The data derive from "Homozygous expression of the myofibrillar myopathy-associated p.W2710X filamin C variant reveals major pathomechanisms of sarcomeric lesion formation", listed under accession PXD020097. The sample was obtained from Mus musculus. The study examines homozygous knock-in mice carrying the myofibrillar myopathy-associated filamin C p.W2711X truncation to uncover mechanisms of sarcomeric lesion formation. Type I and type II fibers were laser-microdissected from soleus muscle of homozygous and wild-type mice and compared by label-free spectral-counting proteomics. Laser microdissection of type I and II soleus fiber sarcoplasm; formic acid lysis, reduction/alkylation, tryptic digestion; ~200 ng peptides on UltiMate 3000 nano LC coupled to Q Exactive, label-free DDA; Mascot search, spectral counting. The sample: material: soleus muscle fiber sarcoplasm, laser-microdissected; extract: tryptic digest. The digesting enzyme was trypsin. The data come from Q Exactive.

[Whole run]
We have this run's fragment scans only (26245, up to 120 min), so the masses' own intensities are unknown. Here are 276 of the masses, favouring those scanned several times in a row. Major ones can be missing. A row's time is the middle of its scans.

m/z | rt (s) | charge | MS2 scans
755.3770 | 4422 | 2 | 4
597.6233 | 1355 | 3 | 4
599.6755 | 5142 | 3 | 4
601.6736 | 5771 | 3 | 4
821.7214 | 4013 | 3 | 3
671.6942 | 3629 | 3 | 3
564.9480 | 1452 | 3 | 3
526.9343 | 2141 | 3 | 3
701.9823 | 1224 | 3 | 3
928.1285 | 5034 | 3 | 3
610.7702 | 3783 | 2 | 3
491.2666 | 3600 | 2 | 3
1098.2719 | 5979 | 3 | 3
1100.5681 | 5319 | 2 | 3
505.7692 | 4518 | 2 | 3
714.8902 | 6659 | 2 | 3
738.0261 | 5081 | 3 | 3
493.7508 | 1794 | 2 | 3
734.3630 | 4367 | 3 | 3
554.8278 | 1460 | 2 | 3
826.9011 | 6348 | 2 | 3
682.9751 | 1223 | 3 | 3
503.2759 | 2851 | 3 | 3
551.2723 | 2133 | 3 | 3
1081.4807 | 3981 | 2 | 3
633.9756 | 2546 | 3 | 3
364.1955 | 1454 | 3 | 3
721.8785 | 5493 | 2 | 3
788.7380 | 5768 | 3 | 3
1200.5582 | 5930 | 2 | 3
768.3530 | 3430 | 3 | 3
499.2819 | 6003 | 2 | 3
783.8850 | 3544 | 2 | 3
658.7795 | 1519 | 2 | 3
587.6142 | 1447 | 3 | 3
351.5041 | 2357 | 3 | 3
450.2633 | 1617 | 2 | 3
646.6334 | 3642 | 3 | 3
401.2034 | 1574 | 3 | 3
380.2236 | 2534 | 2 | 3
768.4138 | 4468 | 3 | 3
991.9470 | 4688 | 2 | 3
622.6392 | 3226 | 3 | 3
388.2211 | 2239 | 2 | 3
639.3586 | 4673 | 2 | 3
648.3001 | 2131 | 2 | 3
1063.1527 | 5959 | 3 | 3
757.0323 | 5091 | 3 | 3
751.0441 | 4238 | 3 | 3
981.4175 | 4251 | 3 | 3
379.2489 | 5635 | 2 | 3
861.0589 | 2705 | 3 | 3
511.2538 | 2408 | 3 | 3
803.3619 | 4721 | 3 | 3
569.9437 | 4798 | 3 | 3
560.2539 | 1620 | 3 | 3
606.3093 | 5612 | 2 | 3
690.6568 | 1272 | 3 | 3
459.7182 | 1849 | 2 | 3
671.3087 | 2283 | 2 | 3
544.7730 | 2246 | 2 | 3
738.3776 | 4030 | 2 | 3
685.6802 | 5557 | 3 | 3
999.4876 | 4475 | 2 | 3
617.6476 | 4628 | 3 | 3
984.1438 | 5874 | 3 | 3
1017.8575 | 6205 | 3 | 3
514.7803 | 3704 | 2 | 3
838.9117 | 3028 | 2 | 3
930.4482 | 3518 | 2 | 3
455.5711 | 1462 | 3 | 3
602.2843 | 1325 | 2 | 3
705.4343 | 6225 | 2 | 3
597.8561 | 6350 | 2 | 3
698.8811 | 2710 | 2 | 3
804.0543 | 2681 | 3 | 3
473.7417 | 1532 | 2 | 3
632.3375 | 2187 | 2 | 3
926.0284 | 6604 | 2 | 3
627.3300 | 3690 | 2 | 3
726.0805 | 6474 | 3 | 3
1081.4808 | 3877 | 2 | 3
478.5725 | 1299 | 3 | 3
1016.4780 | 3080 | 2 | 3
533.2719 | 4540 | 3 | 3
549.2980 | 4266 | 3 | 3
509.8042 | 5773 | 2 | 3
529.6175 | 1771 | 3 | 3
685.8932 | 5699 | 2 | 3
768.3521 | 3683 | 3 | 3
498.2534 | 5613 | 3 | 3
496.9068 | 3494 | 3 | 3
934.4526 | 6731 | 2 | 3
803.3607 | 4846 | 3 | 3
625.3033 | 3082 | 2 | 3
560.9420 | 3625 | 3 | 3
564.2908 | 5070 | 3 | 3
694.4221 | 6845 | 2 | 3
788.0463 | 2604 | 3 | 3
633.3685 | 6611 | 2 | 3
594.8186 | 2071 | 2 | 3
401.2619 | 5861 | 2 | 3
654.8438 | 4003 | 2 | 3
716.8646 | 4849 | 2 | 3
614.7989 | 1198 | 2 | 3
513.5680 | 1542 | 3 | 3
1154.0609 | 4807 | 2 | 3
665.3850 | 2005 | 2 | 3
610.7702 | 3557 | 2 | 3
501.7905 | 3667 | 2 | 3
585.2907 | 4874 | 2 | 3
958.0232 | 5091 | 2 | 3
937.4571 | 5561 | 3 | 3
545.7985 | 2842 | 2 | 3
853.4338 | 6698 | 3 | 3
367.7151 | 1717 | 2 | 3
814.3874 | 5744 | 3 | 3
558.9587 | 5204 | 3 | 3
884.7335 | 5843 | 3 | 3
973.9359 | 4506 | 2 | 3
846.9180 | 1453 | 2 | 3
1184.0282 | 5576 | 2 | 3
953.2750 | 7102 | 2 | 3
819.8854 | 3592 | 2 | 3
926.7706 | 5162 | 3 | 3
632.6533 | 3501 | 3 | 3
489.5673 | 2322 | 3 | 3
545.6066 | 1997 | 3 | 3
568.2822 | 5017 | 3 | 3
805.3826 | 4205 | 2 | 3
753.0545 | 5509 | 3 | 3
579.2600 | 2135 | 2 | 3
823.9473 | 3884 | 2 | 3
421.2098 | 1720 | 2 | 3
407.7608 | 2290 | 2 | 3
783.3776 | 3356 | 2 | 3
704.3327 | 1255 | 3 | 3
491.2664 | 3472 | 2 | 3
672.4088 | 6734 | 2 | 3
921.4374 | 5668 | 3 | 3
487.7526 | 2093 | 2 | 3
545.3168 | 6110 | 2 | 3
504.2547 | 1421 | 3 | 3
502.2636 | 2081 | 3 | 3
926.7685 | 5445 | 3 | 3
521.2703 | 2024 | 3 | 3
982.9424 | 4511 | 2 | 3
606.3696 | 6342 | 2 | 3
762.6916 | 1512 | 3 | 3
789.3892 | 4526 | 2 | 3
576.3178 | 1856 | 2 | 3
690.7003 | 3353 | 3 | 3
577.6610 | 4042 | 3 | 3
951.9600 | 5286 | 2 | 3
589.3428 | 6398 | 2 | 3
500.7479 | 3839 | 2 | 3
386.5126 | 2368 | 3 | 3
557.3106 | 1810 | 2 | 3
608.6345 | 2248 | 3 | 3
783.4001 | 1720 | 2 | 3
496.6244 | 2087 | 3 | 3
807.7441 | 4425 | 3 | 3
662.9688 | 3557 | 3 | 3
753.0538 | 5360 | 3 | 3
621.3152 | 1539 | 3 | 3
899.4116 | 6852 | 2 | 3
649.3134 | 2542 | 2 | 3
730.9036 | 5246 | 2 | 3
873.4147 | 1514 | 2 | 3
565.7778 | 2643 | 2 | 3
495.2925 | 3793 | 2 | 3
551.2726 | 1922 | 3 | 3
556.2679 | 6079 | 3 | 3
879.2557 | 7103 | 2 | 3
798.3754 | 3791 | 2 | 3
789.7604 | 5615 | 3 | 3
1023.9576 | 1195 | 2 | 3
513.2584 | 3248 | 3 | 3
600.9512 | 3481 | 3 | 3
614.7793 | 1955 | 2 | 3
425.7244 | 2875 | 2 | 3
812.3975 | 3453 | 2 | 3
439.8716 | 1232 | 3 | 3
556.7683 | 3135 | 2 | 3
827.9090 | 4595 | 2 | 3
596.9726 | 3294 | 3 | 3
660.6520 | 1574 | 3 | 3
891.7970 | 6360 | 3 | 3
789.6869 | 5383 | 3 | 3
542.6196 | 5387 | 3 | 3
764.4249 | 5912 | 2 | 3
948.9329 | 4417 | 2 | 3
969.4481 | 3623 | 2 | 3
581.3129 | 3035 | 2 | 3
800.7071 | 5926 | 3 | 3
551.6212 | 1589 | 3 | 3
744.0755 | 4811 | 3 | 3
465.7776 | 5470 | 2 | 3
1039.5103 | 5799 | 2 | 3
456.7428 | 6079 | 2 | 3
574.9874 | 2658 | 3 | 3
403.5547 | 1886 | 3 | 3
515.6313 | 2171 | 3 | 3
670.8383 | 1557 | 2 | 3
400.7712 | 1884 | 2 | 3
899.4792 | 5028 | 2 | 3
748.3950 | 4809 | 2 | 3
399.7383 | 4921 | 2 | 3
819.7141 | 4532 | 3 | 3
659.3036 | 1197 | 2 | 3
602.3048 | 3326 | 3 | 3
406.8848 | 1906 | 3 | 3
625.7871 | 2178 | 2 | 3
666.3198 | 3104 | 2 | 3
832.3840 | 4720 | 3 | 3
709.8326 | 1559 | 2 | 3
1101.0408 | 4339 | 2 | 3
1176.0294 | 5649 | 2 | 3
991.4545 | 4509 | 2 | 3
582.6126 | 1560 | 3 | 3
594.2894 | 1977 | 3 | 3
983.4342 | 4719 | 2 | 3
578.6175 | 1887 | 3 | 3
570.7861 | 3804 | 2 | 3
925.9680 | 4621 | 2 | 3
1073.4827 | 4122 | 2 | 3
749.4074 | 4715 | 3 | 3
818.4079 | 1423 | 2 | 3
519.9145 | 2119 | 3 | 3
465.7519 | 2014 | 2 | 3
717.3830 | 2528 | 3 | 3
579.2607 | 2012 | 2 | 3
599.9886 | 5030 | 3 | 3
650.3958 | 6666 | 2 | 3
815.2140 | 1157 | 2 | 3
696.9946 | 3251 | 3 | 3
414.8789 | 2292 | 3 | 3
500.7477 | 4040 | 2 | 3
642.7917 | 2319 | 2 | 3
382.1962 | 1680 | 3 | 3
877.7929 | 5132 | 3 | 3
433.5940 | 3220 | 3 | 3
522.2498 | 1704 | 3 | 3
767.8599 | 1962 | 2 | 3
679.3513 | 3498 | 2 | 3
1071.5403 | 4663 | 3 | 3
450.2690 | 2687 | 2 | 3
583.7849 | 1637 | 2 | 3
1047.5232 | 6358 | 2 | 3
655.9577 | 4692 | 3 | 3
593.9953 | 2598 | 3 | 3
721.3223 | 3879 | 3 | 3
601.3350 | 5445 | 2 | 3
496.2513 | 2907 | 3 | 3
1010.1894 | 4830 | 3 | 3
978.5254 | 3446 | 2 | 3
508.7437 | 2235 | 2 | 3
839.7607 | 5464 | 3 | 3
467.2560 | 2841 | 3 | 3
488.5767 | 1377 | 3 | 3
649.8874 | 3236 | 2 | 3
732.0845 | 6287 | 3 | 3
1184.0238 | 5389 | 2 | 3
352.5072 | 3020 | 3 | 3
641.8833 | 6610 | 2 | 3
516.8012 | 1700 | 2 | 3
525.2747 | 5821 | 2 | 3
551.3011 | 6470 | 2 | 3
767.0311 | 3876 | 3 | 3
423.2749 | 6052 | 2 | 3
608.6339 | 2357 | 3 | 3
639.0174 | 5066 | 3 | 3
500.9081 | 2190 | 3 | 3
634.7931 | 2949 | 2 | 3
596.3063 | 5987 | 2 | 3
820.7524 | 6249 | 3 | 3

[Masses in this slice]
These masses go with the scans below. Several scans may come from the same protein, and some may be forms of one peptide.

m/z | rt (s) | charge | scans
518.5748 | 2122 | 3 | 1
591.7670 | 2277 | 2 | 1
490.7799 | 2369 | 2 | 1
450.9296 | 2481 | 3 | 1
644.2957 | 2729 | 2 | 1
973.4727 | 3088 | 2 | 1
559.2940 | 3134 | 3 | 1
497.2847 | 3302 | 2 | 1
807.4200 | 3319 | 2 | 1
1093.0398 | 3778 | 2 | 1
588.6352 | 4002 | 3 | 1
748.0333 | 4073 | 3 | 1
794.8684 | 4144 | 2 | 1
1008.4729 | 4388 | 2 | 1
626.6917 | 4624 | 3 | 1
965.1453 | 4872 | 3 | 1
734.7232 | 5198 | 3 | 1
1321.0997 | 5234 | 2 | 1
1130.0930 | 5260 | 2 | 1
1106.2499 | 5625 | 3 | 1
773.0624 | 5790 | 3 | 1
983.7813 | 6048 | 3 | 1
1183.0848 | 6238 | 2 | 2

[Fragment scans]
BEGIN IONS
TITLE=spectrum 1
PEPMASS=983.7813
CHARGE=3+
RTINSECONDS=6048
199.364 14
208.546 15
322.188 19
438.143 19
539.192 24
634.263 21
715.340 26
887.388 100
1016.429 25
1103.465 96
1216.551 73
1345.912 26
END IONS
Top candidate: C(cam)NYTIVSDNFFTVTALSEGDTYEFR, probability 0.90
Labelled peaks:
y2	322.19
b3	438.14
b4	539.19
b5-H2O	634.26
y5	715.34
y7	887.39
y8	1016.43
y9	1103.47
y10	1216.55

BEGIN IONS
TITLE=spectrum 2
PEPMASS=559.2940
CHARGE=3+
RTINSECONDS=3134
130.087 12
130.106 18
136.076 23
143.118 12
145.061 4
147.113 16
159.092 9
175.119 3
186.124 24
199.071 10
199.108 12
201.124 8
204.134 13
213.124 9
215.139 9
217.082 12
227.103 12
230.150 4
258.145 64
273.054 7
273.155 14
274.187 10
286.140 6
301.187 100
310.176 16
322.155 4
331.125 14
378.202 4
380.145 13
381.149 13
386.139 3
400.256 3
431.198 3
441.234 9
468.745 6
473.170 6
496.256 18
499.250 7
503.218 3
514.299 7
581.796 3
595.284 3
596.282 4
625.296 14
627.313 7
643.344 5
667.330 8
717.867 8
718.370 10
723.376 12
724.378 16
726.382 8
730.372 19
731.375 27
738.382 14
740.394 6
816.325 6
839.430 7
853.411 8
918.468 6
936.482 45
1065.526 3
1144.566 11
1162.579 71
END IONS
Top candidate: AGISGKPEPTIEWYK, probability 0.99
Labelled peaks:
y1-NH3	130.09
imm(Y)	136.08
y1	147.11
imm(W)	159.09
internal GIS	258.15
internal SGK	273.16
y2	310.18
internal EPTI	441.23
y7 2+	468.75
y3	496.26
b6	514.30
y9 2+	581.80
y4	625.30
internal PTIEW	627.31
internal PEPTIE	667.33
y12 2+	717.87
y12 2+ isotope	718.37
y5	738.38
b8	740.39
y6	839.43
y7-H2O	918.47
y7	936.48
y8	1065.53
y9-H2O	1144.57
y9	1162.58

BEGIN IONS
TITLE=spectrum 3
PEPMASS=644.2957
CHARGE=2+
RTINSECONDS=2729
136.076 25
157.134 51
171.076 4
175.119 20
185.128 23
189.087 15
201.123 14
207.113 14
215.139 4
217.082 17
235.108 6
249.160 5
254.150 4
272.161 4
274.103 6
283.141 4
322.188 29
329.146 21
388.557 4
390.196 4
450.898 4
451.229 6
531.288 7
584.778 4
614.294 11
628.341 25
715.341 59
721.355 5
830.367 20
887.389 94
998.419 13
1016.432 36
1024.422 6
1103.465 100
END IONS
Compared with scan 1, this peptide measures about 1661.75 Da lighter. Recurring here: scan 1's y2, y5, y7, y8 and y9.
Top candidate: ALSEGDTYEFR, probability 0.99
Labelled peaks:
imm(Y)	136.08
a2	157.13
y1	175.12
b2	185.13
internal SE-CO	189.09
internal LS	201.12
internal SE	217.08
b3-H2O	254.15
b3	272.16
internal SEG	274.10
y2	322.19
y3	451.23
y4	614.29
y5	715.34
y6	830.37
y7	887.39
y8-H2O	998.42
y8	1016.43
y9	1103.47

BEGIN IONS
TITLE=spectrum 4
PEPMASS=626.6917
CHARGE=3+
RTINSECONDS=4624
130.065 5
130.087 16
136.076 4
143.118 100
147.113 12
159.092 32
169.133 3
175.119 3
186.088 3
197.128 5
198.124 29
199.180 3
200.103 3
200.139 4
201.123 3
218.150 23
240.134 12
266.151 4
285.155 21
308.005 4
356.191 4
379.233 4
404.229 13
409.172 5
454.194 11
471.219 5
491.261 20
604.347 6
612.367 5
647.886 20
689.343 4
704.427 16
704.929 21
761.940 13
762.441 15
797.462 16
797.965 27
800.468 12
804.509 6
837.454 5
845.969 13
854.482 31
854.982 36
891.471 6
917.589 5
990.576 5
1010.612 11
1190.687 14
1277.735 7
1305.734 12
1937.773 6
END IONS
Top candidate: (cam)-INADIAGRPLPVISWAK, probability 0.85
Labelled peaks:
y1-NH3	130.09
a1	143.12
y1	147.11
imm(W)	159.09
internal PV-CO	169.13
internal NA	186.09
internal PV	197.13
y2-H2O	200.14
y2-NH3	201.12
y2	218.15
b2	285.16
b3	356.19
y3	404.23
b4-NH3	454.19
b4	471.22
y4	491.26
y5	604.35
y11 2+	612.37
y12 2+	647.89
y13 2+	704.43
y13 2+ isotope	704.93
y14 2+	761.94
y14 2+ isotope	762.44
y15 2+	797.46
y15 2+ isotope	797.97
y7	800.47
y16-NH3 2+	845.97
y16 2+	854.48
y16 2+ isotope	854.98
y9	1010.61
y12-NH3	1277.74

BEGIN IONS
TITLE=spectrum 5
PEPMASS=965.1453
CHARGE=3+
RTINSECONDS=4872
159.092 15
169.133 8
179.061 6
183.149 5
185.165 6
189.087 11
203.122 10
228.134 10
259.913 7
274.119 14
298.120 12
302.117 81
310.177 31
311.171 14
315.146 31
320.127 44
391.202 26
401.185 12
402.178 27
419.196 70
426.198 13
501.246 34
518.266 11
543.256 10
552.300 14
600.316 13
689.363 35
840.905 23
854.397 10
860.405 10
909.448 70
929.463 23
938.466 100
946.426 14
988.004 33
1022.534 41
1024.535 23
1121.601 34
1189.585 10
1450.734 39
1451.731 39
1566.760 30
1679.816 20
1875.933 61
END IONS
Top candidate: STMVVSWQVPVNDGGSQVIGYHLEYK, probability 0.99
Labelled peaks:
imm(W)	159.09
b2	189.09
internal QV	228.13
internal SW	274.12
b3-H2O	302.12
y2	310.18
internal PVN	311.17
internal WQ	315.15
b3	320.13
a4	391.20
b4-H2O	401.19
internal SWQ	402.18
b4	419.20
internal PVND	426.20
internal VSWQ	501.25
b5	518.27
internal YHLE	543.26
y4	552.30
y5	689.36
y7	909.45
y17-H2O 2+	929.46
y17 2+	938.47
y18 2+	988.00
y8	1022.53
y9	1121.60
y13	1450.73
y13 isotope	1451.73
y15	1679.82
y17	1875.93

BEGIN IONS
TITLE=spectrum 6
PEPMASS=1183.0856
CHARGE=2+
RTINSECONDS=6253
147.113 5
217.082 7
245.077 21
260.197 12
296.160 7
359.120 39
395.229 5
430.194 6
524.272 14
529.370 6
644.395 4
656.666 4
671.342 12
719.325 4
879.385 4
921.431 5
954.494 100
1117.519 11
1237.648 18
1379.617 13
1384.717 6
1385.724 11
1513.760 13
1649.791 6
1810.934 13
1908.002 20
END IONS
Top candidate: DENVPPTVEFGPEYFDGLVIK, probability 0.99
Labelled peaks:
y1	147.11
a2	217.08
b2	245.08
y2	260.20
internal PPT	296.16
b3	359.12
internal VPPT	395.23
internal PPTVE	524.27
y5	529.37
y6	644.40
internal PPTVEF	671.34
y17 2+	954.49
y11	1237.65
y12	1384.72
y13	1513.76
y16	1810.93

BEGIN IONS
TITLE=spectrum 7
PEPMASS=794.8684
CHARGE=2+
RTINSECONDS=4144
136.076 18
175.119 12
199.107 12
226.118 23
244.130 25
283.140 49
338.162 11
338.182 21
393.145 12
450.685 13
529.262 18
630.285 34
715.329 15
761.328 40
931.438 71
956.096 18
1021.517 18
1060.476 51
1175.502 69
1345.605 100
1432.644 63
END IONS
Top candidate: (cam)-VSGLDEGLMYEYR, probability 0.85
Labelled peaks:
imm(Y)	136.08
y1	175.12
b2-H2O	226.12
b2	244.13
b3-H2O	283.14
y2	338.18
b5	529.26
y4	630.29
b7	715.33
y5	761.33
y7	931.44
y8	1060.48
y9	1175.50
y11	1345.61
y12	1432.64

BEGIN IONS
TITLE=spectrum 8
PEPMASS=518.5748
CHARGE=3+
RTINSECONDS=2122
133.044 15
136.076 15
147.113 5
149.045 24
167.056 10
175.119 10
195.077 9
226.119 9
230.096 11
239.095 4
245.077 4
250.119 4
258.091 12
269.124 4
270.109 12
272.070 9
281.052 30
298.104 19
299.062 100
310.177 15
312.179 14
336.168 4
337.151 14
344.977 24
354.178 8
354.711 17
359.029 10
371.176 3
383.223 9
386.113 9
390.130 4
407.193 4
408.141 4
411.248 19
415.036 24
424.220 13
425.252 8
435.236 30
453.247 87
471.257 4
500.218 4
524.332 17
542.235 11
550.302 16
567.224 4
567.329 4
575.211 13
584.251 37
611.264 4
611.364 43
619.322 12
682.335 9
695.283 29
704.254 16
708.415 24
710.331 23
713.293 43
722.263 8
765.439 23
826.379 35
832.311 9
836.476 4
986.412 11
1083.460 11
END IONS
Top candidate: ENKVPC(cam)LEC(cam)NYK, probability 0.99
Labelled peaks:
imm(C(cam))	133.04
imm(Y)	136.08
y1	147.11
y2	310.18
b3-H2O	354.18
internal PC(cam)L	371.18
y3-NH3	407.19
y3	424.22
b4-H2O	453.25
b4	471.26
internal PC(cam)LE	500.22
y8 2+	542.24
b5-H2O	550.30
y4-NH3	567.22
y4	584.25
y5-H2O	695.28
b6-H2O	710.33
y5	713.29
y6	826.38
y7	986.41
y8	1083.46

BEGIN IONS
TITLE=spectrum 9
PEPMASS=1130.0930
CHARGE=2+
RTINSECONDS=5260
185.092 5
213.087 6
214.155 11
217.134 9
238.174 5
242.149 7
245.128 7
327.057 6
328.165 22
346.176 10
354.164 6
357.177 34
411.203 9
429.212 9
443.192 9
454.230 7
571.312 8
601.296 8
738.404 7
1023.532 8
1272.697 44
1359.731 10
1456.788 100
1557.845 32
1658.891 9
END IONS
Top candidate: (cam)-ALDPFTTPSPPTSLEITSVTK, probability 0.35
Labelled peaks:
internal PS	185.09
internal DP	213.09
a2	214.16
internal PF-CO	217.13
b2	242.15
internal PF	245.13
internal PFT-H2O	328.17
internal PFT	346.18
b3	357.18
b4	454.23
b5	601.30
y12	1272.70
y13	1359.73
y14	1456.79
y15	1557.85
y16	1658.89

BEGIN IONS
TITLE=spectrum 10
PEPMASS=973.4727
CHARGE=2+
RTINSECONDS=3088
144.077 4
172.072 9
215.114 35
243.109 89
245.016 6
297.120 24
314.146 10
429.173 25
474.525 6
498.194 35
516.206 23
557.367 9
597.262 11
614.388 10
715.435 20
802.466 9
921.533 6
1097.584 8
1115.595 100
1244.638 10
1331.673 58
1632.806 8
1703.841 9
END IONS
Top candidate: (cam)-NAADSVSEPSESTGPITVK, probability 0.90
Labelled peaks:
a1	144.08
b1	172.07
a2	215.11
b2	243.11
b3-NH3	297.12
b3	314.15
b4	429.17
b5-H2O	498.19
b5	516.21
y5	557.37
b6-H2O	597.26
y6	614.39
y7	715.44
y8	802.47
y11-H2O	1097.58
y11	1115.60
y12	1244.64
y13	1331.67
y16	1632.81
y17	1703.84

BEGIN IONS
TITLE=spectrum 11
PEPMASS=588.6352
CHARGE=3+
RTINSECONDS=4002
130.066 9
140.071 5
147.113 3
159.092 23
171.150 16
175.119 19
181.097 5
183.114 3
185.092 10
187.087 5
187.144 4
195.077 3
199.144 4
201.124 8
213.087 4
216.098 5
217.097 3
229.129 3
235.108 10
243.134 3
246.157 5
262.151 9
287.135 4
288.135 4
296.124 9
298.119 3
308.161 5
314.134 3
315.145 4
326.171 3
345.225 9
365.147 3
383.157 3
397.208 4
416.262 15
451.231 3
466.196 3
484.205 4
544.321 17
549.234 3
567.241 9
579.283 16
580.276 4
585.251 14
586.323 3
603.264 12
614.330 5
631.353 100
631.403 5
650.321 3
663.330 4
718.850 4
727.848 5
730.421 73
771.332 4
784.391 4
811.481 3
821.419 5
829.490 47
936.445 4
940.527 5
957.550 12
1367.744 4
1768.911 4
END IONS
Top candidate: ETTSTTWQVVSQAVAR, probability 0.99
Labelled peaks:
imm(W)	159.09
y1	175.12
b2-H2O	213.09
internal SQ	216.10
y2-NH3	229.13
y2	246.16
internal SQA	287.14
internal TW	288.14
b3-H2O	314.13
internal WQ	315.15
y3	345.23
y4	416.26
y5	544.32
b6-H2O	603.26
y6-NH3	614.33
y6	631.35
y7	730.42
y8-H2O	811.48
y8	829.49
y9-NH3	940.53
y9	957.55
Probable second peptide in the scan: VVIEFNKDQLEEFR (3+), giving b2 199.14, y3 451.23, y4 580.28, y6 821.42, y7 936.45

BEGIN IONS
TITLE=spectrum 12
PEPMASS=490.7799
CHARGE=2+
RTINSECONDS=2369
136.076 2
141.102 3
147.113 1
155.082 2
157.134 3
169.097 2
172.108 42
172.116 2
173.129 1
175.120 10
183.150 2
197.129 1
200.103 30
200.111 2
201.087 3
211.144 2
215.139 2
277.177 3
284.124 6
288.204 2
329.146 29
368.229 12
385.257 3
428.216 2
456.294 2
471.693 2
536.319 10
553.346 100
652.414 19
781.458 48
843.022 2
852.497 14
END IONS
Top candidate: (cam)-AAEVPAPIR, probability 0.85
Labelled peaks:
internal PA-CO	141.10
internal PA	169.10
a2	172.11
y1	175.12
internal PI-CO	183.15
internal VP	197.13
b2	200.10
internal AE	201.09
internal PI	211.14
y5 2+	277.18
y2	288.20
b3	329.15
y3-NH3	368.23
y3	385.26
b4	428.22
y4	456.29
y5-NH3	536.32
y5	553.35
y6	652.41
y7	781.46
y8	852.50

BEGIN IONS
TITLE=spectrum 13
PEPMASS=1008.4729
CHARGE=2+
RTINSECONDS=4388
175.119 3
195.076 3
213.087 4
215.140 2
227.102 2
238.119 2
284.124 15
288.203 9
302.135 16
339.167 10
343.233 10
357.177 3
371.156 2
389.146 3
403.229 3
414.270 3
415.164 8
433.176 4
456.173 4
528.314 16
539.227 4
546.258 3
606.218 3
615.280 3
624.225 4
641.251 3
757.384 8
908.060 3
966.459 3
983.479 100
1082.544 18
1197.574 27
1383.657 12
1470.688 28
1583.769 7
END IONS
Top candidate: ETAMLSWDVPENDGGAPVK, probability 0.99
Labelled peaks:
b2-H2O	213.09
internal PE	227.10
b3-H2O	284.12
b3	302.14
y3	343.23
internal SWD	389.15
y4	414.27
b4-H2O	415.16
b4	433.18
internal PEND	456.17
y6	528.31
b5	546.26
b6-H2O	615.28
y8	757.38
y10-NH3	966.46
y10	983.48
y11	1082.54
y12	1197.57
y13	1383.66
y14	1470.69
y15	1583.77

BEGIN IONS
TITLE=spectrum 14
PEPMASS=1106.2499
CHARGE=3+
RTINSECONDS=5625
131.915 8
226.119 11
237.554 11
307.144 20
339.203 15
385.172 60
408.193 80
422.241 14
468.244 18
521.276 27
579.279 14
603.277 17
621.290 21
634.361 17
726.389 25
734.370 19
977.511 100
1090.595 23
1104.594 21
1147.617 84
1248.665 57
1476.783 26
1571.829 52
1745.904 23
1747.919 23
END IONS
Top candidate: EAFSSVIIKEPQIEPTADLTGITNQLITC(cam)K, probability 0.90
Labelled peaks:
internal PQ	226.12
y2	307.14
internal PQI	339.20
internal PTAD	385.17
y3	408.19
internal EPQI	468.24
y4	521.28
b6-H2O	603.28
b6	621.29
y5	634.36
b7	734.37
y8	977.51
y9	1090.60
b10	1104.59
y10	1147.62
y11	1248.67
y13	1476.78
b14	1571.83
y16	1745.90

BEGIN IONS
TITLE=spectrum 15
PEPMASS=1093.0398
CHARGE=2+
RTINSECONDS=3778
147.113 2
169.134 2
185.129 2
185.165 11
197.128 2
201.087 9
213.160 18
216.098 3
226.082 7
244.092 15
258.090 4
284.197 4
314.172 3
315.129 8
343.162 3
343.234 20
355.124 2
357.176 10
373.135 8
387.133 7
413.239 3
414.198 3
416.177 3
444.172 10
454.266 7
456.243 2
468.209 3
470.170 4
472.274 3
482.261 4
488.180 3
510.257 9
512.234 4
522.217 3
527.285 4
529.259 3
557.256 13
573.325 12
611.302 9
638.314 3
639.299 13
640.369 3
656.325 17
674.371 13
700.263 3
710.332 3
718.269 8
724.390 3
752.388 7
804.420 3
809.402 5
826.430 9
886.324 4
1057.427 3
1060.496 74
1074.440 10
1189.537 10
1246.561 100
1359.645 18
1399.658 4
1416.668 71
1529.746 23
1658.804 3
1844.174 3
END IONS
Top candidate: VLAENEIGIGEPC(cam)ETTEPVK, probability 0.99
Labelled peaks:
y1	147.11
internal PV-CO	169.13
internal LA	185.13
a2	185.17
internal PV	197.13
internal AE	201.09
b2	213.16
internal EN-CO	216.10
internal EN-H2O	226.08
internal EN	244.09
internal PC(cam)	258.09
b3	284.20
internal LAE	314.17
internal AEN	315.13
y3	343.23
internal ENE-H2O	355.12
internal NEI	357.18
internal ENE	373.14
internal EPC(cam)	387.13
b4	413.24
internal NEIG	414.20
internal AENE	444.17
y4-H2O	454.27
y4	472.27
internal PC(cam)ET	488.18
b5-NH3	510.26
b5	527.29
y5	573.33
b6-H2O	638.31
b6-NH3	639.30
b6	656.33
y6	674.37
internal PC(cam)ETTE	718.27
b7-NH3	752.39
b8-NH3	809.40
b8	826.43
y9	1060.50
y10	1189.54
y11	1246.56
y12	1359.65
y13	1416.67
y14	1529.75
y15	1658.80

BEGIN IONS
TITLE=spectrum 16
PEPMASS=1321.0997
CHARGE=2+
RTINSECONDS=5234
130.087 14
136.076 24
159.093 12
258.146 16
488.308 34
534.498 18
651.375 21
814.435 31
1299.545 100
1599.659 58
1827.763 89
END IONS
Top candidate: C(cam)SLSWGRPQ(-nh3)EDGGADIDYYIVEK, probability 0.35
Labelled peaks:
y1-NH3	130.09
imm(Y)	136.08
imm(W)	159.09
y2-H2O	258.15
y4	488.31
y5	651.38
y6	814.44
b11	1299.55
b15	1599.66
b17	1827.76

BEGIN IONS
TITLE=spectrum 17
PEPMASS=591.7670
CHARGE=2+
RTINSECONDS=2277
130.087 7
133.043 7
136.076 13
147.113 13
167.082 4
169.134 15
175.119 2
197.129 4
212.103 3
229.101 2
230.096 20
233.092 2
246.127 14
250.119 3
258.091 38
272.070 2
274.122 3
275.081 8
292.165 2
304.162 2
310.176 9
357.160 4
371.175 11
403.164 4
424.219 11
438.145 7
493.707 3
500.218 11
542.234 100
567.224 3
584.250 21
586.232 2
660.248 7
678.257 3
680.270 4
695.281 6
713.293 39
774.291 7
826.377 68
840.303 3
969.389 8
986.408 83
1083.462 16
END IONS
Against scan 8, the neutral mass is about 371.18 Da lighter. The peaks in common include scan 8's y2, y3, y4, y5, y6, y7, y8 and y8 2+.
Top candidate: VPC(cam)LEC(cam)NYK, probability 0.99
Labelled peaks:
y1-NH3	130.09
imm(C(cam))	133.04
imm(Y)	136.08
y1	147.11
a2	169.13
b2	197.13
internal PC(cam)-CO	230.10
internal C(cam)L-CO	246.13
internal PC(cam)	258.09
internal C(cam)L	274.12
internal C(cam)N	275.08
y2-H2O	292.17
y2	310.18
b3	357.16
internal PC(cam)L	371.18
internal C(cam)LE	403.16
y3	424.22
internal C(cam)NY	438.15
y7 2+	493.71
internal PC(cam)LE	500.22
y8 2+	542.23
y4-NH3	567.22
y4	584.25
internal PC(cam)LEC(cam)	660.25
y5-H2O	695.28
y5	713.29
internal PC(cam)LEC(cam)N	774.29
y6	826.38
y7-NH3	969.39
y7	986.41
y8	1083.46

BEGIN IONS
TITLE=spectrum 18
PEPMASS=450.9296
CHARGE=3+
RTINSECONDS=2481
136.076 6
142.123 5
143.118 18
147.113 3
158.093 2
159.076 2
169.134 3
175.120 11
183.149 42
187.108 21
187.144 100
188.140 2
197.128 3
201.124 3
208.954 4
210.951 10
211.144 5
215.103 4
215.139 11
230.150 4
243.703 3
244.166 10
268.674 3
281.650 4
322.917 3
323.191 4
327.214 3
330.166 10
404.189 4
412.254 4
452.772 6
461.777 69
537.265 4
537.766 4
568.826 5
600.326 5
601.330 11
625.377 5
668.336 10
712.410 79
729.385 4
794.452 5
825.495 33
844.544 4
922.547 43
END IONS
Top candidate: TIDVPISGRPAPK, probability 0.99
Labelled peaks:
y1	147.11
internal PI-CO	183.15
internal DV-CO	187.11
a2	187.14
b2-H2O	197.13
internal IS	201.12
internal PI	211.14
internal DV	215.10
b2	215.14
y2	244.17
b3	330.17
y4	412.25
y9-H2O 2+	452.77
y9 2+	461.78
y11 2+	568.83
y6	625.38
y7	712.41
y8	825.50
y9	922.55

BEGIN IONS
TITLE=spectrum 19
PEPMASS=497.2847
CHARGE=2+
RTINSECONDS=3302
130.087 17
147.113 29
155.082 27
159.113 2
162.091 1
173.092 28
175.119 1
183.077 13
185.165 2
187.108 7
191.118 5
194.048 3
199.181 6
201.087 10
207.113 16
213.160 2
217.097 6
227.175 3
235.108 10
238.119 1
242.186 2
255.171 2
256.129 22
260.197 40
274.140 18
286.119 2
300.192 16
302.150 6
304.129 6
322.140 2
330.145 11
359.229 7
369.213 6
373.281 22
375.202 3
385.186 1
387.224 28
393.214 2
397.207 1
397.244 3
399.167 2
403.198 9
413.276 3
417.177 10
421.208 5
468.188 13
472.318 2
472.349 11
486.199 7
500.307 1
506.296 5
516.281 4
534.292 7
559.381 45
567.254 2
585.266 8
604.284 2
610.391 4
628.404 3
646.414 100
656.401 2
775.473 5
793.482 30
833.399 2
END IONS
Top candidate: EAFSSVIIK, probability 0.99
Labelled peaks:
y1-NH3	130.09
y1	147.11
internal SV-CO	159.11
a2	173.09
b2-H2O	183.08
internal VI-CO	185.17
internal SV	187.11
internal II-CO	199.18
b2	201.09
internal FS-CO	207.11
internal VI	213.16
internal FS-H2O	217.10
internal II	227.18
internal FS	235.11
y2-H2O	242.19
internal SSV-H2O	256.13
y2	260.20
internal SSV	274.14
internal SVI	300.19
internal FSS-H2O	304.13
internal FSS	322.14
b3-H2O	330.15
y3	373.28
internal SSVI	387.22
y7 2+	397.24
internal SVII	413.28
b4-H2O	417.18
internal FSSV	421.21
y4	472.35
y5	559.38
y6-H2O	628.40
y6	646.41
y7-H2O	775.47
y7	793.48

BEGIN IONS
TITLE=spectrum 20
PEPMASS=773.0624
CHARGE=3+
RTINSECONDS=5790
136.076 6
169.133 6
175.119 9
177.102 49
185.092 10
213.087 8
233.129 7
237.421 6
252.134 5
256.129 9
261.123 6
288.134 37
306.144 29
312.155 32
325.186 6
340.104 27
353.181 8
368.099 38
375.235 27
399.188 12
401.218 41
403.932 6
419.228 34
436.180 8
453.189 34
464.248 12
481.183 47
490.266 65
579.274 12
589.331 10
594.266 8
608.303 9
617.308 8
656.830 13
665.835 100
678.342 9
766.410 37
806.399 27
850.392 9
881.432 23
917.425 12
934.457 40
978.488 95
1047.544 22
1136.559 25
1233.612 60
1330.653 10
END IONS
Top candidate: (cam)-FTLAVSPVDPPGTPDYIDVTR, probability 0.70
Labelled peaks:
imm(Y)	136.08
y1	175.12
a1	177.10
internal SP	185.09
internal DP	213.09
internal PPG	252.13
internal PGT	256.13
b2-H2O	288.13
b2	306.14
internal PVD	312.16
internal PPGT	353.18
y3	375.24
internal SPVD	399.19
b3-H2O	401.22
b3	419.23
b4	490.27
b5	589.33
y11-H2O 2+	608.30
y11 2+	617.31
y12-H2O 2+	656.83
y12 2+	665.84
y6	766.41
y7	881.43
y8	978.49
y10	1136.56
y11	1233.61
y12	1330.65

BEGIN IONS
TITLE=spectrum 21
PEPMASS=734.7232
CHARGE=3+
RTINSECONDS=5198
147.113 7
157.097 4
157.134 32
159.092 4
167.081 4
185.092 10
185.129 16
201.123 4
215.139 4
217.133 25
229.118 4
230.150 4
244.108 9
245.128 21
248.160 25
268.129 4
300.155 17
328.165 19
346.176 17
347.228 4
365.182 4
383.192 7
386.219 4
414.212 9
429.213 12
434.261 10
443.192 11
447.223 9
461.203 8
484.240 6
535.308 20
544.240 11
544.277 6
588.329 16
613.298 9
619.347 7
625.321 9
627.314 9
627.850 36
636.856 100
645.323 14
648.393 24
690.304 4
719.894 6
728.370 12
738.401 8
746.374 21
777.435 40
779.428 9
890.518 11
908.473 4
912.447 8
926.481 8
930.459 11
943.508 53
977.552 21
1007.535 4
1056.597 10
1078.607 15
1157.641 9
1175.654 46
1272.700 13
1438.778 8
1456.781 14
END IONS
Top candidate: ALDPFTTPSPPTSLEITSVTK, probability 0.99
Labelled peaks:
y1	147.11
internal PS-CO	157.10
a2	157.13
internal PS-H2O	167.08
internal PS	185.09
b2	185.13
internal SL	201.12
internal IT	215.14
internal PF-CO	217.13
internal LD	229.12
y2-H2O	230.15
internal PF	245.13
y2	248.16
b3	300.16
internal PFT-H2O	328.17
internal PFT	346.18
y3	347.23
internal TPSP	383.19
y4	434.26
internal PFTT	447.22
internal DPFT	461.20
y5	535.31
b5	544.28
y11 2+	588.33
internal PPTSLE	625.32
b6-H2O	627.31
y12-H2O 2+	627.85
y12 2+	636.86
b6	645.32
y6	648.39
y14-H2O 2+	719.89
b7	746.37
y7	777.44
y15 2+	779.43
y8	890.52
b9-H2O	912.45
b9	930.46
y9	977.55
y10	1078.61
y11-H2O	1157.64
y11	1175.65
y12	1272.70
y14-H2O	1438.78
y14	1456.78

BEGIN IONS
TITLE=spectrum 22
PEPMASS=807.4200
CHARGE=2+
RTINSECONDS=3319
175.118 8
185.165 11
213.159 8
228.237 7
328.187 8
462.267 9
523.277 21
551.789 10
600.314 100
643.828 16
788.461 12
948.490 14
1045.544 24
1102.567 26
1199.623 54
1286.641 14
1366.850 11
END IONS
Top candidate: VLDSPGPC(cam)GK(fo)LTVSR, probability 0.70
Labelled peaks:
y1	175.12
a2	185.17
b2	213.16
b3	328.19
y4	462.27
y9 2+	523.28
y10 2+	551.79
y11 2+	600.31
y12 2+	643.83
y7	788.46
y8	948.49
y9	1045.54
y10	1102.57
y11	1199.62
y12	1286.64

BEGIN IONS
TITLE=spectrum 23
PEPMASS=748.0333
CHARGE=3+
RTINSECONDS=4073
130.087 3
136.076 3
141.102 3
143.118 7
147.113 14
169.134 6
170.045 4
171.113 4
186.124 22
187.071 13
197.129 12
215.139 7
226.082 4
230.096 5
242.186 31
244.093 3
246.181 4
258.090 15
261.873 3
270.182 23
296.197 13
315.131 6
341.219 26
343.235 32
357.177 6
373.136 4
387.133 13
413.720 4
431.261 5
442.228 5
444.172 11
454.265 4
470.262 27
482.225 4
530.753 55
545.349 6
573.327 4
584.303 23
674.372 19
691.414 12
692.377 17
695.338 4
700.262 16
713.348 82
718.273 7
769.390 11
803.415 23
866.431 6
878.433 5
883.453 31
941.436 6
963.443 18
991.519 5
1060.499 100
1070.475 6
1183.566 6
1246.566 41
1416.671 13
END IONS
Compared with scan 15, the neutral mass is about 57.01 Da heavier. The peaks in common include that scan's y1, y3, y5, y6, y9, y11 and y13. Moved by the same mass: scan 15's b3 to 341.22, b4 to 470.26, b5 to 584.30, b6 to 713.35, b8 to 883.45.
Top candidate: (cam)-VLAENEIGIGEPC(cam)ETTEPVK, probability 0.70
Labelled peaks:
y1-NH3	130.09
internal IG-CO	143.12
y1	147.11
internal PV-CO	169.13
internal IG	171.11
internal GE	187.07
internal PV	197.13
internal EN-H2O	226.08
internal PC(cam)-CO	230.10
a2	242.19
internal EN	244.09
y2	246.18
internal PC(cam)	258.09
b2	270.18
internal AEN	315.13
b3	341.22
y3	343.24
internal NEI	357.18
internal ENE	373.14
internal EPC(cam)	387.13
internal AENE	444.17
y4-H2O	454.27
b4	470.26
y8 2+	482.23
y9 2+	530.75
y5	573.33
b5	584.30
y6	674.37
b6-H2O	695.34
b6	713.35
internal PC(cam)ETTE	718.27
y7	803.42
b8-NH3	866.43
b8	883.45
y8	963.44
y9	1060.50
y11	1246.57
y13	1416.67

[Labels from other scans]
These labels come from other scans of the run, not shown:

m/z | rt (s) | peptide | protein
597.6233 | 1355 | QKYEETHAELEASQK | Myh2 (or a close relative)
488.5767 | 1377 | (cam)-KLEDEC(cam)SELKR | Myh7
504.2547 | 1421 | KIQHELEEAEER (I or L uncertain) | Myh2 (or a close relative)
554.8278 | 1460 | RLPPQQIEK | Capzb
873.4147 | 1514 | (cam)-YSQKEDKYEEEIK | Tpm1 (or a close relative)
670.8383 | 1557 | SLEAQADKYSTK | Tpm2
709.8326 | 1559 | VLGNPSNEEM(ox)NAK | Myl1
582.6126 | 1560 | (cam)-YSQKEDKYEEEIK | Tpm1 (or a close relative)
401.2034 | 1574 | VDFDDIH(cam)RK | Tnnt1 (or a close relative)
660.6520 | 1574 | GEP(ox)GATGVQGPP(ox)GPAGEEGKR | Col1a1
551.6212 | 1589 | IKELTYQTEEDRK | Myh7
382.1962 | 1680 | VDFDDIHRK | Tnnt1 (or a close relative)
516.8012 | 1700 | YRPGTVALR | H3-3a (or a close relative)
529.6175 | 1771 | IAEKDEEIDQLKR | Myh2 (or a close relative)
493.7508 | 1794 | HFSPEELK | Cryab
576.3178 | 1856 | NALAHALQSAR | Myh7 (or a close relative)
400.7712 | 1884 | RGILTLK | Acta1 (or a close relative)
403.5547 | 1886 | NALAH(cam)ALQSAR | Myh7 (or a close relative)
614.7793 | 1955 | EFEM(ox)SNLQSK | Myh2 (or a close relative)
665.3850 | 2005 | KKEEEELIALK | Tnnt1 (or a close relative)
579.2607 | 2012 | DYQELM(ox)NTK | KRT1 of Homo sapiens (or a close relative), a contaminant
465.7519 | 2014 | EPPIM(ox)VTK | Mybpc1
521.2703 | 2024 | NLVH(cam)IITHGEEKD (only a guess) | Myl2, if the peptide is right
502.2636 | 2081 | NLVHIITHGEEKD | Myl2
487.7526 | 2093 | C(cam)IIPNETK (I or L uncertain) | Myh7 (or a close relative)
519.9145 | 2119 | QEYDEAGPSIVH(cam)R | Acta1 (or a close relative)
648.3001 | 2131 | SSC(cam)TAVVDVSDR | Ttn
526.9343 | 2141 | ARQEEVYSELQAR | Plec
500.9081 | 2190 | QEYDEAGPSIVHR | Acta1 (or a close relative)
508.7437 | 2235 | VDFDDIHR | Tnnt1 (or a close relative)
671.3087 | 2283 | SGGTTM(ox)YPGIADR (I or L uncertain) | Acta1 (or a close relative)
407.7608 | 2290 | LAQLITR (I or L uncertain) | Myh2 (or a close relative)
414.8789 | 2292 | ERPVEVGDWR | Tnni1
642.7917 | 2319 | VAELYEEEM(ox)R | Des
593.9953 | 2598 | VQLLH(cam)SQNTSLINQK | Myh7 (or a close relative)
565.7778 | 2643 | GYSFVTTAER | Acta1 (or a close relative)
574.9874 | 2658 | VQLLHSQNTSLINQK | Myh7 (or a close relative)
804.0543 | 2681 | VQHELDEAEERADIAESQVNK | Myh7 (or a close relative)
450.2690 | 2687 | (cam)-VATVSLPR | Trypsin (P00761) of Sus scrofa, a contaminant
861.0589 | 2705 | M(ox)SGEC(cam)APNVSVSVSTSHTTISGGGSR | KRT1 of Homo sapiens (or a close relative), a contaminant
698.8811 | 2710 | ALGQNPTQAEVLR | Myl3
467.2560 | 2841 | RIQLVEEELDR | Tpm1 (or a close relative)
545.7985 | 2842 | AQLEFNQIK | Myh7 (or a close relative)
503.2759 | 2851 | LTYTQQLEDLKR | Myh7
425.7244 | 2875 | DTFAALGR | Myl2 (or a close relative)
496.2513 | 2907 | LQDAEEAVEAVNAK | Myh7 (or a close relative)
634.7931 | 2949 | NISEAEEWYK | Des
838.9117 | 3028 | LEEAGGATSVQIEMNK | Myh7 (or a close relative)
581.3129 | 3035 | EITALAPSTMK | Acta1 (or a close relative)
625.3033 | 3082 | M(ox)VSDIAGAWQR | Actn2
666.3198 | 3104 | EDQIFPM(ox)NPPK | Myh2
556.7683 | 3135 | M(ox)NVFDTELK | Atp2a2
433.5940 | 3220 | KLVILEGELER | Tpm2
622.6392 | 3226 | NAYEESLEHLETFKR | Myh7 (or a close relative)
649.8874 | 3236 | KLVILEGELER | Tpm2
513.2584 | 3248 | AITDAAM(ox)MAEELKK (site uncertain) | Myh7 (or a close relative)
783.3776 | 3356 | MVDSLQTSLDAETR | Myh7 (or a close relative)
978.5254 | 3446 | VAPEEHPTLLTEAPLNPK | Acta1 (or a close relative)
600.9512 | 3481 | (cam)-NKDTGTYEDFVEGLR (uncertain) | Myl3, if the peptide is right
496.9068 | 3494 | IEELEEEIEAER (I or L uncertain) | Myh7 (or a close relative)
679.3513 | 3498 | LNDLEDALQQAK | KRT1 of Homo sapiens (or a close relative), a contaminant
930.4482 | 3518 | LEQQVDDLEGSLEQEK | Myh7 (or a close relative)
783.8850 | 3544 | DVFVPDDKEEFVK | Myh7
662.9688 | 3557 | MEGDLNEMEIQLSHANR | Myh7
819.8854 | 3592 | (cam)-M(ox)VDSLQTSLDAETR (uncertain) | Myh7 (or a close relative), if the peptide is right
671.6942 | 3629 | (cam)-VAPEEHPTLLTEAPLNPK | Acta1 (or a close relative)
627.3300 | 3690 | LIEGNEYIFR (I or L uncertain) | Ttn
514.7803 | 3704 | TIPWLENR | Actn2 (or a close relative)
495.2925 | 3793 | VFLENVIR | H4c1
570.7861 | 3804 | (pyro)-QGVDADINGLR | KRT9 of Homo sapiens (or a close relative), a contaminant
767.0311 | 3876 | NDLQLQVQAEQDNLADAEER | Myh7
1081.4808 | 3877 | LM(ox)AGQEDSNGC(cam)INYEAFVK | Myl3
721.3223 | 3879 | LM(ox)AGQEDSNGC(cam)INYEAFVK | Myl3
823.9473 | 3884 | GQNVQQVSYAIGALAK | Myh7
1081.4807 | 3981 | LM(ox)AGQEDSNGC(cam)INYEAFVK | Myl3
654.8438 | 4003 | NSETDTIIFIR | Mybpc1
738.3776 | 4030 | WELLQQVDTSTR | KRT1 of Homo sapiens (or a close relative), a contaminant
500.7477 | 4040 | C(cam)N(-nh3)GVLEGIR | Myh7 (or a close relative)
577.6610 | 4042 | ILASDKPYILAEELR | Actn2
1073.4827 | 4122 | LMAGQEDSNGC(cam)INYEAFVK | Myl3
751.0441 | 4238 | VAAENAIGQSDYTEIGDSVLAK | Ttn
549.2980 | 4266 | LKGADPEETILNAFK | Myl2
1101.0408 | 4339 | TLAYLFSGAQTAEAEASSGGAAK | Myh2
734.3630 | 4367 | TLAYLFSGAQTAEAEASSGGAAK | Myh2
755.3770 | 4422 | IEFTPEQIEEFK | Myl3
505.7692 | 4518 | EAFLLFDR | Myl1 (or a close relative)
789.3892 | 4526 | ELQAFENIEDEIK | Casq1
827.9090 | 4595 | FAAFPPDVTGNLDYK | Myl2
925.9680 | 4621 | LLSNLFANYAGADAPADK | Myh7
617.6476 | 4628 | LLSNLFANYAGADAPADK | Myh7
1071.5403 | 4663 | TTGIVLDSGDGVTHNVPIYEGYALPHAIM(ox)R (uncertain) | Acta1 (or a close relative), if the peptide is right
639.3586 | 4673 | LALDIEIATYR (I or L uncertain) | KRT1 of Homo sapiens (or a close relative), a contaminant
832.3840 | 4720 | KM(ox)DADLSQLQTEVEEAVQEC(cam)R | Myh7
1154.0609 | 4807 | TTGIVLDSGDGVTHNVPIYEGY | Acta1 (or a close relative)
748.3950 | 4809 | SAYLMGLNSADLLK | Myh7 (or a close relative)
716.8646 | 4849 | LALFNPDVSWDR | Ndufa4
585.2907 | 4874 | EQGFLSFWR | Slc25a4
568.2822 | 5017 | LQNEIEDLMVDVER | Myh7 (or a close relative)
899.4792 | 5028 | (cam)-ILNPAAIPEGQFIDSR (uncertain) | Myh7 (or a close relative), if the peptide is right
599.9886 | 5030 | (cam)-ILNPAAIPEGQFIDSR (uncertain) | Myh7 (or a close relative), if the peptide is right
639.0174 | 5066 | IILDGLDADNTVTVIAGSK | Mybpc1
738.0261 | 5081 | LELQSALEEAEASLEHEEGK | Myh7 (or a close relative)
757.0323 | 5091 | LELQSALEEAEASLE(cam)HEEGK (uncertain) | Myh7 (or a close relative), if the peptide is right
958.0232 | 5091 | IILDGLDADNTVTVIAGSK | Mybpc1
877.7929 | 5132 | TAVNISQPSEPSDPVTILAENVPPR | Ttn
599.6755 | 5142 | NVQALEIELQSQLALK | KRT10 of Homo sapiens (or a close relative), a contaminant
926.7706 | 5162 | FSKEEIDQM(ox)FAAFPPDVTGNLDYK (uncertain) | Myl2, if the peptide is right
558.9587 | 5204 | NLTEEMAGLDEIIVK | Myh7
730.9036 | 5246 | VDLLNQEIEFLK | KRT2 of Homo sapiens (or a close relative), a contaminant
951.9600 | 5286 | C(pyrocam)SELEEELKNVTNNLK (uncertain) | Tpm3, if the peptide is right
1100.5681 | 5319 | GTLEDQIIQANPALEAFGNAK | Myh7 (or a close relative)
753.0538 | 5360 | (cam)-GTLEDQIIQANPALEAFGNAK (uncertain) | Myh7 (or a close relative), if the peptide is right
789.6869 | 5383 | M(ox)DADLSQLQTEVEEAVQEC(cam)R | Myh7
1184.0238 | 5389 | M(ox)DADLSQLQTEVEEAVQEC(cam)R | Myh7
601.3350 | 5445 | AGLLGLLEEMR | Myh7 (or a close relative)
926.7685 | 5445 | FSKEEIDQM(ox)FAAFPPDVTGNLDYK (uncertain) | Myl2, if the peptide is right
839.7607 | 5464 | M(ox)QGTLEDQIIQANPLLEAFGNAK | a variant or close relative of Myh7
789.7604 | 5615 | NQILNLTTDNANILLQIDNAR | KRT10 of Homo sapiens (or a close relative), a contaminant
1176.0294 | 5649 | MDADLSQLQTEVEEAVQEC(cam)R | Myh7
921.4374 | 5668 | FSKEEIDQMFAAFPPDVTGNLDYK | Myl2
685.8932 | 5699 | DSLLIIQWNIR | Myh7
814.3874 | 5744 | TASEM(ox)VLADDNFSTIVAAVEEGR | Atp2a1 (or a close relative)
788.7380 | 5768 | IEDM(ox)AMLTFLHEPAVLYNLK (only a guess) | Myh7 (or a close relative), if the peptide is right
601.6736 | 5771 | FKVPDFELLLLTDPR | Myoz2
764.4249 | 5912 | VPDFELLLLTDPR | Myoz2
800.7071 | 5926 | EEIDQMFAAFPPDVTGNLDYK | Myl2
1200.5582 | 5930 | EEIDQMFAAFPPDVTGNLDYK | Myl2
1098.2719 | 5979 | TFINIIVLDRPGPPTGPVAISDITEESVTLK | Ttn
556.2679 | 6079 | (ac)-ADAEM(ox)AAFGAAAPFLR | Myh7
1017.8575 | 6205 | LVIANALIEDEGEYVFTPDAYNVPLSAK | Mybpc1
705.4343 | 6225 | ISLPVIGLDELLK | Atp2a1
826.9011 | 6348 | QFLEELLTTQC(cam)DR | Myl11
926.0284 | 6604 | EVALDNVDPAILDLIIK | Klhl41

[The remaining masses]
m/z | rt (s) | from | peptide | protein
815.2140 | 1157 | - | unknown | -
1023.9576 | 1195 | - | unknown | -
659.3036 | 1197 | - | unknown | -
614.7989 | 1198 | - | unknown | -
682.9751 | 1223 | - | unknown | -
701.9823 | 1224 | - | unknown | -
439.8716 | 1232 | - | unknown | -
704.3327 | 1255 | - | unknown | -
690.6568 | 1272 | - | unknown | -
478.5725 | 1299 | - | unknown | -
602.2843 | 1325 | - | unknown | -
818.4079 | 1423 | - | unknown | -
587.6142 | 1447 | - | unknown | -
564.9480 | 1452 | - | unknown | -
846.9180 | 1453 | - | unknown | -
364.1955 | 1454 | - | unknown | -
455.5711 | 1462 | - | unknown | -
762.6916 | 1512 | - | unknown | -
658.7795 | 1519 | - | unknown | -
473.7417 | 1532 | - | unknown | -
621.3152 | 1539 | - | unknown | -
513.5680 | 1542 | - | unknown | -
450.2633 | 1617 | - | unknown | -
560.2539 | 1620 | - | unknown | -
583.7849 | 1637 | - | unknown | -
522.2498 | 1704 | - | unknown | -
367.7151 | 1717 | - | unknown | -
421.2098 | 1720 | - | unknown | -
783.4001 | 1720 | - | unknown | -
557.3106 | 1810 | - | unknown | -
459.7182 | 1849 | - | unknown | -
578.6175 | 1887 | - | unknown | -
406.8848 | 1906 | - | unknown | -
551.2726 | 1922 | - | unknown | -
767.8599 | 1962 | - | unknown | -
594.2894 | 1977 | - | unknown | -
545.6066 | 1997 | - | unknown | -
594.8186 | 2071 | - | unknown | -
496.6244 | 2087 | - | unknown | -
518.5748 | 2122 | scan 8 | ENKVPC(cam)LEC(cam)NYK | Ttn
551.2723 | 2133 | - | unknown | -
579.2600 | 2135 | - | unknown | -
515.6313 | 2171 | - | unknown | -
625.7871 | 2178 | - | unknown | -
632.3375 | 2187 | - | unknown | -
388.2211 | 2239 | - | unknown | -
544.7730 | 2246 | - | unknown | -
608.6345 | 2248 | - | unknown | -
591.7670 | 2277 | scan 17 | VPC(cam)LEC(cam)NYK | Ttn
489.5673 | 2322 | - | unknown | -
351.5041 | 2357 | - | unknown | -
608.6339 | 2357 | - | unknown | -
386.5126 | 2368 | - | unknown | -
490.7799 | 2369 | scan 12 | (cam)-AAEVPAPIR | Ttn
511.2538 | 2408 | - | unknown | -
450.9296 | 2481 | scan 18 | TIDVPISGRPAPK | Ttn
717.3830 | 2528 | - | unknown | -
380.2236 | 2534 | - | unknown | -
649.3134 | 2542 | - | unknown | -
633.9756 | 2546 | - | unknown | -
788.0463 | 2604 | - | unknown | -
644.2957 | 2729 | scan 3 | ALSEGDTYEFR | Ttn
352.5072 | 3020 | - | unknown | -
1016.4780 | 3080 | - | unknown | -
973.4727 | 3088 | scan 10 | (cam)-NAADSVSEPSESTGPITVK | Ttn
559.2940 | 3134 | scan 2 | AGISGKPEPTIEWYK | Ttn
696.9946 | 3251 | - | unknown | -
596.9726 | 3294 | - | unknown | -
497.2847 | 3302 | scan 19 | EAFSSVIIK | Ttn
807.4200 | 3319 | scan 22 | VLDSPGPC(cam)GK(fo)LTVSR (uncertain) | Ttn, if the peptide is right
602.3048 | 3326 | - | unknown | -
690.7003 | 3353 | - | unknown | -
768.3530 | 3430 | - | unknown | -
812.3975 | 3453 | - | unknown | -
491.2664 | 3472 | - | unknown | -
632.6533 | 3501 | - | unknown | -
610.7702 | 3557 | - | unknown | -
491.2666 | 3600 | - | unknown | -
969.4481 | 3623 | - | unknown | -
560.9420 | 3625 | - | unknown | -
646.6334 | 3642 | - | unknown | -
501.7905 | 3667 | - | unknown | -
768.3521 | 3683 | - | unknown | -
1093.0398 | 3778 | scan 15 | VLAENEIGIGEPC(cam)ETTEPVK | Ttn
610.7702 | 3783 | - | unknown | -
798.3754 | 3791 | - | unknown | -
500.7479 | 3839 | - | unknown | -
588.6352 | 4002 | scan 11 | ETTSTTWQVVSQAVAR | Ttn
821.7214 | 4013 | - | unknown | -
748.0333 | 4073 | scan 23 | (cam)-VLAENEIGIGEPC(cam)ETTEPVK (uncertain) | Ttn, if the peptide is right
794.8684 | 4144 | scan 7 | (cam)-VSGLDEGLMYEYR | Ttn
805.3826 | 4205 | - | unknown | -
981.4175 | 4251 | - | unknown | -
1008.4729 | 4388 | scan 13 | ETAMLSWDVPENDGGAPVK | Ttn
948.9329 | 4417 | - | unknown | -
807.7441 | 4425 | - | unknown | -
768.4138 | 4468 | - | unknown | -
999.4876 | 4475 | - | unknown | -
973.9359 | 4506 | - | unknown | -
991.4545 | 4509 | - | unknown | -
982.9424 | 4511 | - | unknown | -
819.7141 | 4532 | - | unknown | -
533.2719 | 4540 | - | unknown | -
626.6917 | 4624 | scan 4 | (cam)-INADIAGRPLPVISWAK | Ttn
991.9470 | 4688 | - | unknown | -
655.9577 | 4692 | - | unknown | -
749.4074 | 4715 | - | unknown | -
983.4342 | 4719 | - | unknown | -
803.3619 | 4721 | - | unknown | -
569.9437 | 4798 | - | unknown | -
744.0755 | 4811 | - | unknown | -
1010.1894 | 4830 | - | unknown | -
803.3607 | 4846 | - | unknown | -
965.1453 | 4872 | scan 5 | STMVVSWQVPVNDGGSQVIGYHLEYK | Ttn
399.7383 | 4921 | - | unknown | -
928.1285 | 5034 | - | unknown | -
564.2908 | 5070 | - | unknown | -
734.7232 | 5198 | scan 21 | ALDPFTTPSPPTSLEITSVTK | Ttn
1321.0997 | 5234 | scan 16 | C(cam)SLSWGRPQ(-nh3)EDGGADIDYYIVEK (only a guess) | Ttn, if the peptide is right
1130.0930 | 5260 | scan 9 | (cam)-ALDPFTTPSPPTSLEITSVTK (only a guess) | Ttn, if the peptide is right
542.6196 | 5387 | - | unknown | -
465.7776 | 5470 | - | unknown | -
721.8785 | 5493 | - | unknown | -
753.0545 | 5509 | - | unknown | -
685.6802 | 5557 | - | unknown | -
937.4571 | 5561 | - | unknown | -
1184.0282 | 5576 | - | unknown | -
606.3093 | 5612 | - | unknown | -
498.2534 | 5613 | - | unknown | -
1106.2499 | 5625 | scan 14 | EAFSSVIIKEPQIEPTADLTGITNQLITC(cam)K | Ttn
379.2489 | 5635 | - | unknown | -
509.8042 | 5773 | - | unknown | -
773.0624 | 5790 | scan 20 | (cam)-FTLAVSPVDPPGTPDYIDVTR (uncertain) | Ttn, if the peptide is right
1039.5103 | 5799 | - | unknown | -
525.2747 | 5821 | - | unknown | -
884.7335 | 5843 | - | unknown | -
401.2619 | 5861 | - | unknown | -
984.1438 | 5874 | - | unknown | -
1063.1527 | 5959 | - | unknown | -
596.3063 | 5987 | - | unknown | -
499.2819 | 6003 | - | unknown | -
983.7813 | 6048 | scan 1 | C(cam)NYTIVSDNFFTVTALSEGDTYEFR | Ttn
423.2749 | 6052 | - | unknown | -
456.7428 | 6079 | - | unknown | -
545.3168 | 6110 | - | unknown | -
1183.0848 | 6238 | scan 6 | DENVPPTVEFGPEYFDGLVIK | Ttn
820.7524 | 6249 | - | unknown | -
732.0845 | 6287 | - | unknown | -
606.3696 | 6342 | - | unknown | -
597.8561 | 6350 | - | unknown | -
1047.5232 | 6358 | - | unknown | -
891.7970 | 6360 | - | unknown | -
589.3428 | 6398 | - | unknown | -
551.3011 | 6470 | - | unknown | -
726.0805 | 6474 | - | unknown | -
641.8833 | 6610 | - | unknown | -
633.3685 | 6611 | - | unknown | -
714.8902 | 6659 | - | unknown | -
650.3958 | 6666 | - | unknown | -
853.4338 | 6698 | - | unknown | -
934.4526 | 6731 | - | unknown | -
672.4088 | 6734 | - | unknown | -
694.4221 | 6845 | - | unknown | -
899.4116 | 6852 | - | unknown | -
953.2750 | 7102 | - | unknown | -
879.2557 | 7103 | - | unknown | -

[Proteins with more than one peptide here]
- Scans 1, 2, 3, 4, 5, 6, 7, 8, 10, 11, 12, 13, 14, 15, 17, 18, 19 and 21: 18 peptides of Titin (Ttn, A2ASS6). These scans cover residues 27317-27332, 27390-27415, 27437-27449, 27552-27570, 27598-27614, 27765-27785, 28081-28099, 28683-28697, 29228-29256, 29740-29760, 30420-30449, 30455-30467, 30679-30690 and 30780-30804 of its 35213 residues. Scans 9, 16, 20, 22 and 23 may belong here too.